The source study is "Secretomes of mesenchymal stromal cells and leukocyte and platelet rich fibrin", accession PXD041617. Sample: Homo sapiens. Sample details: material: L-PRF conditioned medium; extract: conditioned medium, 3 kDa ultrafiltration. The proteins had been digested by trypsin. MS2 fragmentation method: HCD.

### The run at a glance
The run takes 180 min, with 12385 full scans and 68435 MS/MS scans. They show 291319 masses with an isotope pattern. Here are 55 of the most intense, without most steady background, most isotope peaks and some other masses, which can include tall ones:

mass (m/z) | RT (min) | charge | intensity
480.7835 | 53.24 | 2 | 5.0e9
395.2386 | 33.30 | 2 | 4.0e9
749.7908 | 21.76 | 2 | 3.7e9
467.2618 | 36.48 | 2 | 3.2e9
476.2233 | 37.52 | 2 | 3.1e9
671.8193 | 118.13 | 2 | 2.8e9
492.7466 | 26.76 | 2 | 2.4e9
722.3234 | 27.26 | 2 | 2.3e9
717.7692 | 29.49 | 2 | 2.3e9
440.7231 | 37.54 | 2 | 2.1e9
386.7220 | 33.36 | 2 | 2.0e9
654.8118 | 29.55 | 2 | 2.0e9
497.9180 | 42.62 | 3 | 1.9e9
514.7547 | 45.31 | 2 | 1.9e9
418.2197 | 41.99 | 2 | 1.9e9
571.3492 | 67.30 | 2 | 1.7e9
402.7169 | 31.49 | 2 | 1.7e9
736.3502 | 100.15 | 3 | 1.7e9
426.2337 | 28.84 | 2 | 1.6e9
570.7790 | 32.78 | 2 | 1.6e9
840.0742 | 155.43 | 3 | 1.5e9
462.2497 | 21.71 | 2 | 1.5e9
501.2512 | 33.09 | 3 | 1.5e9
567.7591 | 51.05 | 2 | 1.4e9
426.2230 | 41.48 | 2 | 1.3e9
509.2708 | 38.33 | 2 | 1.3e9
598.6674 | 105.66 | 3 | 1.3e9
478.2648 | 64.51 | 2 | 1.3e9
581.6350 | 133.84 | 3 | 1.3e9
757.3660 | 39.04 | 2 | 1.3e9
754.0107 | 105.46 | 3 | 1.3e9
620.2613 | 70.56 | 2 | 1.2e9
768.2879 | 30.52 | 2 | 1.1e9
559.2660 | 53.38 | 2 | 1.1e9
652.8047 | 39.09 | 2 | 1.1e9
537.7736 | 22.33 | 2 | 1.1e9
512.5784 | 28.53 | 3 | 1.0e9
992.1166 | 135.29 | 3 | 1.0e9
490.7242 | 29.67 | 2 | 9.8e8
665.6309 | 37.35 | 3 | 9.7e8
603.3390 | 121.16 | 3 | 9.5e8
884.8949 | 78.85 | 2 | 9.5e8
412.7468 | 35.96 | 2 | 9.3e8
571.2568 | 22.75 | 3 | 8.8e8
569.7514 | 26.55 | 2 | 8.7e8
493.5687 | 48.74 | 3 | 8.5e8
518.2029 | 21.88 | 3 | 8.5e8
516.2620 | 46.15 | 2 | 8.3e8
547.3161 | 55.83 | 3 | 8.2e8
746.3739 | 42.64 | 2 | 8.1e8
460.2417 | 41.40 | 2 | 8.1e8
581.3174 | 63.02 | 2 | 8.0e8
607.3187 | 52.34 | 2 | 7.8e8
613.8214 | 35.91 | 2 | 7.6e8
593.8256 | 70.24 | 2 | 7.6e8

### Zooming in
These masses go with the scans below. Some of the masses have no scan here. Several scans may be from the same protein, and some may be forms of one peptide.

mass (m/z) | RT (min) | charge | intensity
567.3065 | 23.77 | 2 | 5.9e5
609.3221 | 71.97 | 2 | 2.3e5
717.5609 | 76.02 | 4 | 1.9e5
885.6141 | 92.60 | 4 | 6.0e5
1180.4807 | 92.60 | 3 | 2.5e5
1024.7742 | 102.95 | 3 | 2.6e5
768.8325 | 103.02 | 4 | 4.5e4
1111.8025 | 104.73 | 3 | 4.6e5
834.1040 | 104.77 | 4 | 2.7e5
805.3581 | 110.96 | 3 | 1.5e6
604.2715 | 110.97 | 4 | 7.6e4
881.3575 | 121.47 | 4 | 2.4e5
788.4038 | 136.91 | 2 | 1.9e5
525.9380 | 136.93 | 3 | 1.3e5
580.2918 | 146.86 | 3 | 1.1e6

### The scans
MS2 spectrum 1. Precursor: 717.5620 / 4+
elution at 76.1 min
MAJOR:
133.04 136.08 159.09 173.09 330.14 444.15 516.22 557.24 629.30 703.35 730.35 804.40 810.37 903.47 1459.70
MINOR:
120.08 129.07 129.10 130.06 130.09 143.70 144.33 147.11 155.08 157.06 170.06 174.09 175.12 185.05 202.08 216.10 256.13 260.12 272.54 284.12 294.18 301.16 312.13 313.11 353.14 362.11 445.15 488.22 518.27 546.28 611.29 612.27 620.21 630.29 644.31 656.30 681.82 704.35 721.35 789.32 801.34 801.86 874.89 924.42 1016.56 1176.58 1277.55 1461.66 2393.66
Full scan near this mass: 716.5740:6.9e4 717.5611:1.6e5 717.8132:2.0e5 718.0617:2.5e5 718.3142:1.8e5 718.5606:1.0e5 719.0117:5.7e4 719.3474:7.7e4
Proposed peptide: NSQWIC(+57.02)SNEEC(+57.02)PGEC(+57.02)LVTGQSHFK
Est. probability: 0.99
Assignments: 147.11 is y1 +K, 294.18 is y2 +F, 518.27 is y4 +SH, 703.35 is y6 +GQ, 804.40 is y7 +T, 903.47 is y8 +V, 1016.56 is y9 +L, 1176.58 is y10 +C(+57.02), 681.82 is y12²⁺ +GE, 1459.70 is y13 +P, 730.35 is y13²⁺, 810.37 is y14²⁺ +C(+57.02), 874.89 is y15²⁺ +E, 202.08 is b2 +NS, 330.14 is b3 +Q, 516.22 is b4 +W, 629.30 is b5 +I, 129.10 is y1-H2O, 130.09 is y1-NH3, 644.31 is y11-H2O²⁺, 721.35 is y13-H2O²⁺, 801.86 is y14-NH3²⁺, 185.05 is b2-NH3, 312.13 is b3-H2O, 313.11 is b3-NH3, 611.29 is b5-H2O, 612.27 is b5-NH3, 174.09 is a2, 488.22 is a4, 155.08 is internal-PG, 216.10 is internal-SQ, 284.12 is internal-PGE, 557.24 is internal-PGEC(+57.02)L, 656.30 is internal-PGEC(+57.02)LV, 120.08 is imm(F), 133.04 is imm(C(cam)), 159.09 is imm(W)

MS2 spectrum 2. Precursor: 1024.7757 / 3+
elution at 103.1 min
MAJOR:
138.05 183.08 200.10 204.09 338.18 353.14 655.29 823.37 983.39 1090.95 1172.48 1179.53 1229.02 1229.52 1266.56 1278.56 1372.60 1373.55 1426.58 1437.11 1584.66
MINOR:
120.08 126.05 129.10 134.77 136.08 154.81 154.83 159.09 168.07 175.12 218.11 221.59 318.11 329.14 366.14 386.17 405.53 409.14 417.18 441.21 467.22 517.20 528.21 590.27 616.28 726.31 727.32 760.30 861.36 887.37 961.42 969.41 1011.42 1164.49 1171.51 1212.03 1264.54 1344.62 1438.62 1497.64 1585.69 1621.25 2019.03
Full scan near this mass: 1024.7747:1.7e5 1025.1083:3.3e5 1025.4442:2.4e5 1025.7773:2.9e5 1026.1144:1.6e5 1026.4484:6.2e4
Proposed peptide: AQEGMVLYGWTDHSAC(+57.02)SPVC(+57.02)PAGMEYR
Est. probability: 0.99
Assignments: 175.12 is y1 +R, 338.18 is y2 +Y, 467.22 is y3 +E, 655.29 is y5 +GM, 726.31 is y6 +A, 823.37 is y7 +P, 983.39 is y8 +C(+57.02), 1179.53 is y10 +PV, 590.27 is y10²⁺, 1266.56 is y11 +S, 1426.58 is y12 +C(+57.02), 1497.64 is y13 +A, 1584.66 is y14 +S, 861.36 is y15²⁺ +H, 969.41 is y17²⁺ +TD, 1090.95 is y19²⁺ +GW, 1172.48 is y20²⁺ +Y, 1229.02 is y21²⁺ +L, 1278.56 is y22²⁺ +V, 1372.60 is y24²⁺ +GM, 1437.11 is y25²⁺ +E, 200.10 is b2 +AQ, 329.14 is b3 +E, 386.17 is b4 +G, 517.20 is b5 +M, 616.28 is b6 +V, 183.08 is b2-NH3, 1229.52 is b23-NH3²⁺, 318.11 is internal-EGM, 417.18 is internal-EGMV, 136.08 is imm(Y), 159.09 is imm(W)

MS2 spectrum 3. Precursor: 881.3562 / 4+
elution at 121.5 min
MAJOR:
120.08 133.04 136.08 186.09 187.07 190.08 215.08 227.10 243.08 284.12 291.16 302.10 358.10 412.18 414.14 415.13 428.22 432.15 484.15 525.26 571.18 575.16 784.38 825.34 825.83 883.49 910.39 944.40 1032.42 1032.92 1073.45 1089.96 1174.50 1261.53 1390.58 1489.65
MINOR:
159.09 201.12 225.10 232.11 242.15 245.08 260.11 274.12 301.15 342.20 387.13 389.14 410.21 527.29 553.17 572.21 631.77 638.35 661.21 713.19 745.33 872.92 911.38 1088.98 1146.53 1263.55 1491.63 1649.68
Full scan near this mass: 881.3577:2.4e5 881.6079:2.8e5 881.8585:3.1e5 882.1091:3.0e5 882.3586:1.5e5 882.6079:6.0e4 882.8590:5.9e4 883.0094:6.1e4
Proposed peptide: C(+39.99)VDGC(+57.02)SC(+57.02)PEGQLLDEGLC(+57.02)VESTEC(+57.02)PC(+57.02)VHSGK
Est. probability: 0.75
Assignments: 291.16 is y3 +SGK, 428.22 is y4 +H, 527.29 is y5 +V, 784.38 is y7 +PC(+57.02), 944.40 is y8 +C(+57.02), 1073.45 is y9 +E, 1174.50 is y10 +T, 1261.53 is y11 +S, 1390.58 is y12 +E, 1489.65 is y13 +V, 745.33 is y13²⁺, 1649.68 is y14 +C(+57.02), 825.34 is y14²⁺, 910.39 is y16²⁺ +GL, 1032.42 is y18²⁺ +DE, 1088.98 is y19²⁺ +L, 243.08 is b2 +C(+39.99)V, 358.10 is b3 +D, 415.13 is b4 +G, 575.16 is b5 +C(+57.02), 410.21 is y4-H2O, 215.08 is a2, 186.09 is internal-GQ, 187.07 is internal-EG, 225.10 is internal-HS, 227.10 is internal-PE, 232.11 is internal-C(+57.02)V-CO, 242.15 is internal-QL, 245.08 is internal-DE, 260.11 is internal-C(+57.02)V, 274.12 is internal-LC(+57.02), 284.12 is internal-PEG, 302.10 is internal-DEG, 342.20 is internal-LLD, 412.18 is internal-PEGQ, 432.15 is internal-VDGC(+57.02), 525.26 is internal-PEGQL, 638.35 is internal-PEGQLL, 133.04 is imm(C(cam)), 1032.92 is y18²⁺ isotope

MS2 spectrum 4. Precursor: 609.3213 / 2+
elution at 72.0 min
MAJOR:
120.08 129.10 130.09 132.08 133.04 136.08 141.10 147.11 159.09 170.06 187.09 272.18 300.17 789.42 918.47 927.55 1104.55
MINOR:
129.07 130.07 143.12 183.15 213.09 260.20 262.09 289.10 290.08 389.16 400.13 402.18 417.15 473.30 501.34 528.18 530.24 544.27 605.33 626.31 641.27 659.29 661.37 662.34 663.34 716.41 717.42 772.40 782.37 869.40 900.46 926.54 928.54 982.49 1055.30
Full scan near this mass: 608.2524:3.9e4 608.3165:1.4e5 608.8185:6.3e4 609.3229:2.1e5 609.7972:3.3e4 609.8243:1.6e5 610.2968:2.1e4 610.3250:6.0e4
Proposed peptide: LWEQC(+57.02)QLLK
Est. probability: 0.99
Assignments: 147.11 is y1 +K, 260.20 is y2 +L, 501.34 is y4 +QL, 661.37 is y5 +C(+57.02), 789.42 is y6 +Q, 918.47 is y7 +E, 1104.55 is y8 +W, 300.17 is b2 +LW, 129.10 is y1-H2O, 130.09 is y1-NH3, 772.40 is y6-NH3, 900.46 is y7-H2O, 544.27 is y8-NH3²⁺, 272.18 is a2, 402.18 is internal-C(+57.02)QL, 417.15 is internal-QC(+57.02)Q, 530.24 is internal-QC(+57.02)QL, 133.04 is imm(C(cam)), 159.09 is imm(W)

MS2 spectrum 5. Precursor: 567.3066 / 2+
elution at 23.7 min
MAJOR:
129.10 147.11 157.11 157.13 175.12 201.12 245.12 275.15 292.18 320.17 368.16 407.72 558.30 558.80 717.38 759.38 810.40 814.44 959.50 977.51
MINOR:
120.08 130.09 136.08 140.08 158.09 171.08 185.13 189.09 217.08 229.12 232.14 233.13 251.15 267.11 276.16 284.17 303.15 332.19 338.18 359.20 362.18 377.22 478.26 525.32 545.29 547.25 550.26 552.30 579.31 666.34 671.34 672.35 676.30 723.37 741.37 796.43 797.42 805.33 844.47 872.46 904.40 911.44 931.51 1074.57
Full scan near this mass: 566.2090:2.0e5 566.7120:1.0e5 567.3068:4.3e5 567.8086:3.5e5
Proposed peptide: RYPPGTSLSR
Est. probability: 0.99
Assignments: 175.12 is y1 +R, 717.38 is y7, 359.20 is y7²⁺, 814.44 is y8 +P, 407.72 is y8²⁺, 977.51 is y9 +Y, 320.17 is b2 +RY, 759.38 is b7, 872.46 is b8 +L, 959.50 is b9 +S, 157.11 is y1-H2O, 158.09 is y1-NH3, 245.12 is y2-NH3, 796.43 is y8-H2O, 797.42 is y8-NH3, 303.15 is b2-NH3, 741.37 is b7-H2O, 292.18 is a2, 844.47 is a8, 558.30 is parent-H2O²⁺, 558.80 is parent-NH3²⁺, 171.08 is internal-TS-H2O, 189.09 is internal-TS, 201.12 is internal-SL, 136.08 is imm(Y)

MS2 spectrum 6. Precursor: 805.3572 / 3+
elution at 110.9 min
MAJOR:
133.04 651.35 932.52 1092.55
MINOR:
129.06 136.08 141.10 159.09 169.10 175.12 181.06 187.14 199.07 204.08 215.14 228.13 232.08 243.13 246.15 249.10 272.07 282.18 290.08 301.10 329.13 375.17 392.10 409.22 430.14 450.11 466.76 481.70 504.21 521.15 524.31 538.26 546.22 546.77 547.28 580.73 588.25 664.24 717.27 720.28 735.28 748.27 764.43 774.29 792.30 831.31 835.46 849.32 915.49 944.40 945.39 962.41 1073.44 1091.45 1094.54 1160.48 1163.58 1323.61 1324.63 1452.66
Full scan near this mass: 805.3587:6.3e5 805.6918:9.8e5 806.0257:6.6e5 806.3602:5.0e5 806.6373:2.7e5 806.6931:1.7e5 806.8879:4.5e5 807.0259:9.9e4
Proposed peptide: TLC(+57.02)EC(+57.02)AGGLEC(+57.02)AC(+57.02)PALLEYAR
Est. probability: 0.99
Assignments: 175.12 is y1 +R, 246.15 is y2 +A, 409.22 is y3 +Y, 538.26 is y4 +E, 651.35 is y5 +L, 764.43 is y6 +L, 835.46 is y7 +A, 932.52 is y8 +P, 466.76 is y8²⁺, 1092.55 is y9 +C(+57.02), 546.77 is y9²⁺, 1163.58 is y10 +A, 1323.61 is y11 +C(+57.02), 1452.66 is y12 +E, 215.14 is b2 +TL, 375.17 is b3 +C(+57.02), 504.21 is b4 +E, 664.24 is b5 +C(+57.02), 735.28 is b6 +A, 792.30 is b7 +G, 849.32 is b8 +G, 962.41 is b9 +L, 1091.45 is b10 +E, 915.49 is y8-NH3, 717.27 is b6-H2O, 774.29 is b7-H2O, 831.31 is b8-H2O, 944.40 is b9-H2O, 1073.44 is b10-H2O, 187.14 is a2, 129.06 is internal-AG, 141.10 is internal-PA-CO, 169.10 is internal-PA, 204.08 is internal-C(+57.02)A-CO, 228.13 is internal-GGL, 232.08 is internal-C(+57.02)A, 243.13 is internal-LE, 272.07 is internal-C(+57.02)E-H2O, 282.18 is internal-PAL, 290.08 is internal-C(+57.02)E, 329.13 is internal-AC(+57.02)P, 392.10 is internal-C(+57.02)AC(+57.02), 450.11 is internal-C(+57.02)EC(+57.02), 521.15 is internal-C(+57.02)EC(+57.02)A, 524.31 is internal-PALLE, 133.04 is imm(C(cam)), 136.08 is imm(Y)

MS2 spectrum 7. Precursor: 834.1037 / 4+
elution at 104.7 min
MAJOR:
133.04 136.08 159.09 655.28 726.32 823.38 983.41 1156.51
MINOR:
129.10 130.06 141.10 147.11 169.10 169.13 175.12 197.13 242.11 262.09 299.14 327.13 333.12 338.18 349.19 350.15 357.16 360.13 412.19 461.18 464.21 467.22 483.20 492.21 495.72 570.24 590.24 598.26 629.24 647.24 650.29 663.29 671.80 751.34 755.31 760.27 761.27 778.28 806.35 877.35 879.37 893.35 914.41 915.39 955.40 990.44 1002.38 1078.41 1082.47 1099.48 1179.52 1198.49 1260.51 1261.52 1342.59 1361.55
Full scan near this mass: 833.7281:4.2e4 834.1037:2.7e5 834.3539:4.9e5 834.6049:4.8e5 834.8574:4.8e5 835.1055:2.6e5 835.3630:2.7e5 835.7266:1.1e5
Against scan 2, the neutral mass is about 261.08 Da heavier. The peaks in common include scan 2's y1, y2, y3, y5, y6, y7, y8 and y10. Moved by the same mass: that scan's b2 to 461.18 (b4 here), b4 to 647.24 (b6 here), b5 to 778.28 (b7 here), b6 to 877.35 (b8 here).
Proposed peptide: TC(+57.02)AQEGMVLYGWTDHSAC(+57.02)SPVC(+57.02)PAGMEYR
Est. probability: 0.99
Assignments: 175.12 is y1 +R, 338.18 is y2 +Y, 467.22 is y3 +E, 598.26 is y4 +M, 655.28 is y5 +G, 726.32 is y6 +A, 823.38 is y7 +P, 412.19 is y7²⁺, 983.41 is y8 +C(+57.02), 492.21 is y8²⁺, 1082.47 is y9 +V, 1179.52 is y10 +P, 915.39 is y24³⁺, 262.09 is b2 +TC(+57.02), 333.12 is b3 +A, 461.18 is b4 +Q, 647.24 is b6 +EG, 778.28 is b7 +M, 877.35 is b8 +V, 990.44 is b9 +L, 806.35 is y7-NH3, 483.20 is y8-H2O²⁺, 629.24 is b6-H2O, 760.27 is b7-H2O, 141.10 is internal-PA-CO, 169.10 is internal-PA, 169.13 is internal-PV-CO, 197.13 is internal-PV, 357.16 is internal-PVC(+57.02), 360.13 is internal-C(+57.02)AQ, 133.04 is imm(C(cam)), 136.08 is imm(Y), 159.09 is imm(W)
Probable co-eluting peptide: YYWGGQYTWDMAK (2+, m/z 834.86): 147.11 is y1, 327.13 is b2, 349.19 is y3, 464.21 is y4, 570.24 is b4, 751.34 is y6, 755.31 is b6, 1099.48 is y9, 1156.51 is y10, 1342.59 is y11

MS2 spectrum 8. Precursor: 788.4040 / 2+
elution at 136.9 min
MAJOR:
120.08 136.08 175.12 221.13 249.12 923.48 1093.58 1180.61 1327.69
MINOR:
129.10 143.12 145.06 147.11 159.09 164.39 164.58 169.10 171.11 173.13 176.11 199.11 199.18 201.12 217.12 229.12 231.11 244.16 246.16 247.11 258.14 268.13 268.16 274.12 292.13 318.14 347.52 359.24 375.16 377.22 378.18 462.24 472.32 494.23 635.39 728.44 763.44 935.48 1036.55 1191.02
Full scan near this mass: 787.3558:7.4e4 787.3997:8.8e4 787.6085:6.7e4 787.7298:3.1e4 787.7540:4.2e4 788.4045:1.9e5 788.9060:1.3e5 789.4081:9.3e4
Proposed peptide: FTFSGIC(+57.02)QYLLAR
Est. probability: 0.99
Assignments: 175.12 is y1 +R, 246.16 is y2 +A, 359.24 is y3 +L, 472.32 is y4 +L, 635.39 is y5 +Y, 763.44 is y6 +Q, 923.48 is y7 +C(+57.02), 462.24 is y7²⁺, 1036.55 is y8 +I, 1093.58 is y9 +G, 1180.61 is y10 +S, 1327.69 is y11 +F, 249.12 is b2 +FT, 231.11 is b2-H2O, 378.18 is b3-H2O, 221.13 is a2, 143.12 is internal-GI-CO, 145.06 is internal-SG, 171.11 is internal-GI, 258.14 is internal-SGI, 292.13 is internal-QY, 120.08 is imm(F), 136.08 is imm(Y)

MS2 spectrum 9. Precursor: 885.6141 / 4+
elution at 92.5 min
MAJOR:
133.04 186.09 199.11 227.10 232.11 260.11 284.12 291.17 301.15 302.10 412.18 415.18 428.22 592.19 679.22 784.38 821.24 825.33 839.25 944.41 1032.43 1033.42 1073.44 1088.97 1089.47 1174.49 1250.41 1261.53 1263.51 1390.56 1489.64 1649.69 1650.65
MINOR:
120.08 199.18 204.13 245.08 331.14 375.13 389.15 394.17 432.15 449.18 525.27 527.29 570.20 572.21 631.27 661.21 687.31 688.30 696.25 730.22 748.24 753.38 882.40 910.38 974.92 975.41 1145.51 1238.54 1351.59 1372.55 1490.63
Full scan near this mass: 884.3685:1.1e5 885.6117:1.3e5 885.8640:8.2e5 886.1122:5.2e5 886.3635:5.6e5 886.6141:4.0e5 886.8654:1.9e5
Proposed peptide: C(+57.02)VDGC(+57.02)SC(+57.02)PEGQLLDEGLC(+57.02)VESTEC(+57.02)PC(+57.02)VHSGK
Est. probability: 0.99
Assignments: 204.13 is y2 +GK, 291.17 is y3 +S, 428.22 is y4 +H, 527.29 is y5 +V, 687.31 is y6 +C(+57.02), 784.38 is y7 +P, 944.41 is y8 +C(+57.02), 1073.44 is y9 +E, 1174.49 is y10 +T, 1261.53 is y11 +S, 631.27 is y11²⁺, 1390.56 is y12 +E, 1489.64 is y13 +V, 1649.69 is y14 +C(+57.02), 825.33 is y14²⁺, 910.38 is y16²⁺ +GL, 974.92 is y17²⁺ +E, 1032.43 is y18²⁺ +D, 1088.97 is y19²⁺ +L, 1145.51 is y20²⁺ +L, 260.11 is b2 +C(+57.02)V, 375.13 is b3 +D, 432.15 is b4 +G, 592.19 is b5 +C(+57.02), 679.22 is b6 +S, 839.25 is b7 +C(+57.02), 1250.41 is b11, 1372.55 is y12-H2O, 661.21 is b6-H2O, 821.24 is b7-H2O, 133.04 is a1, 232.11 is a2, 186.09 is internal-GQ, 199.11 is internal-PE-CO, 227.10 is internal-PE, 245.08 is internal-DE, 284.12 is internal-PEG, 302.10 is internal-DEG, 331.14 is internal-GLC(+57.02), 389.15 is internal-C(+57.02)VE, 412.18 is internal-PEGQ, 415.18 is internal-LDEG, 525.27 is internal-PEGQL, 975.41 is y17²⁺ isotope, 1089.47 is y19²⁺ isotope

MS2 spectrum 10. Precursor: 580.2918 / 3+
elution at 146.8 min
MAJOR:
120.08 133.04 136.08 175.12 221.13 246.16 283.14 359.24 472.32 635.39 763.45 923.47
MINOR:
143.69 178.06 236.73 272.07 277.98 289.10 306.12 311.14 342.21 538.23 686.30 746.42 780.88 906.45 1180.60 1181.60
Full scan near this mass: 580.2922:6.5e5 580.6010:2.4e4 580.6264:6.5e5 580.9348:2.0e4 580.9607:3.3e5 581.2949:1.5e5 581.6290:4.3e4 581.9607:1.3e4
Against scan 8, the neutral mass is about 163.06 Da heavier. Recurring here: scan 8's y1, y2, y3, y4, y5, y6, y7 and y10.
Proposed peptide: YFTFSGIC(+57.02)QYLLAR
Est. probability: 0.99
Assignments: 175.12 is y1 +R, 246.16 is y2 +A, 359.24 is y3 +L, 472.32 is y4 +L, 635.39 is y5 +Y, 763.45 is y6 +Q, 923.47 is y7 +C(+57.02), 1180.60 is y10 +SGI, 311.14 is b2 +YF, 342.21 is y3-NH3, 746.42 is y6-NH3, 906.45 is y7-NH3, 283.14 is a2, 289.10 is internal-C(+57.02)Q, 120.08 is imm(F), 133.04 is imm(C(cam)), 136.08 is imm(Y)

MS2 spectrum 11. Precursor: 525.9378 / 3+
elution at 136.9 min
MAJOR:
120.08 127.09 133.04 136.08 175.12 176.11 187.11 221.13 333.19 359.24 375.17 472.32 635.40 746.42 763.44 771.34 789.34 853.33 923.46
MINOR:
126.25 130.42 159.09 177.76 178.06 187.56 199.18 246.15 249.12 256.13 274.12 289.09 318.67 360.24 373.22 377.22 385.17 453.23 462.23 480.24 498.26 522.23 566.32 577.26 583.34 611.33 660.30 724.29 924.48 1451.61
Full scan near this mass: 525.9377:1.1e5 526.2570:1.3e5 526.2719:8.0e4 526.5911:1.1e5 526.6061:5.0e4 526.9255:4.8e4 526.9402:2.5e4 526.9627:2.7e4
The same neutral mass as scan 8, in a different charge state and at about the same time. Recurring here: that scan's b2, y1, y2, y3, y4, y5, y6 and y7.
Proposed peptide: FTFSGIC(+57.02)QYLLAR
Est. probability: 0.99
Assignments: 175.12 is y1 +R, 246.15 is y2 +A, 359.24 is y3 +L, 472.32 is y4 +L, 635.40 is y5 +Y, 763.44 is y6 +Q, 923.46 is y7 +C(+57.02), 249.12 is b2 +FT, 746.42 is y6-NH3, 522.23 is b5-H2O, 221.13 is a2, 289.09 is internal-C(+57.02)Q, 120.08 is imm(F), 133.04 is imm(C(cam)), 136.08 is imm(Y)

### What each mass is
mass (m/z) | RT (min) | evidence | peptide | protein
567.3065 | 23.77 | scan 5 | RYPPGTSLSR | VWF
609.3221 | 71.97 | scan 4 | LWEQC(+57.02)QLLK | VWF
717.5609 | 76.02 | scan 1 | NSQWIC(+57.02)SNEEC(+57.02)PGEC(+57.02)LVTGQSHFK | VWF
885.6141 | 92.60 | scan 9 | C(+57.02)VDGC(+57.02)SC(+57.02)PEGQLLDEGLC(+57.02)VESTEC(+57.02)PC(+57.02)VHSGK | VWF
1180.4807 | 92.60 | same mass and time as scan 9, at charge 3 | C(+57.02)VDGC(+57.02)SC(+57.02)PEGQLLDEGLC(+57.02)VESTEC(+57.02)PC(+57.02)VHSGK | VWF
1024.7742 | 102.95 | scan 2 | AQEGMVLYGWTDHSAC(+57.02)SPVC(+57.02)PAGMEYR | VWF
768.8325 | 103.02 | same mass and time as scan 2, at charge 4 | AQEGMVLYGWTDHSAC(+57.02)SPVC(+57.02)PAGMEYR | VWF
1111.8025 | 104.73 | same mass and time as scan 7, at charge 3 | TC(+57.02)AQEGMVLYGWTDHSAC(+57.02)SPVC(+57.02)PAGMEYR | VWF
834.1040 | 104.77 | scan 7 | TC(+57.02)AQEGMVLYGWTDHSAC(+57.02)SPVC(+57.02)PAGMEYR | VWF
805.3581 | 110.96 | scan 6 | TLC(+57.02)EC(+57.02)AGGLEC(+57.02)AC(+57.02)PALLEYAR | VWF
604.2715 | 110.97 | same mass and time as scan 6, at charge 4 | TLC(+57.02)EC(+57.02)AGGLEC(+57.02)AC(+57.02)PALLEYAR | VWF
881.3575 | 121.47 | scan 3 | C(+39.99)VDGC(+57.02)SC(+57.02)PEGQLLDEGLC(+57.02)VESTEC(+57.02)PC(+57.02)VHSGK (uncertain) | VWF, if the peptide is right
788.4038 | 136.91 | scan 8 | FTFSGIC(+57.02)QYLLAR | VWF
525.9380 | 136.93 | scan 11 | FTFSGIC(+57.02)QYLLAR | VWF
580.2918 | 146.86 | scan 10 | YFTFSGIC(+57.02)QYLLAR | VWF

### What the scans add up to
- Scans 1, 2, 4, 5, 6, 7, 8, 9, 10 and 11: 9 peptides of von Willebrand factor (VWF, P04275). These scans cover residues 221-229, 253-302, 325-365, 374-397 and 403-416 of its 2813 residues. Scan 3 may belong here too.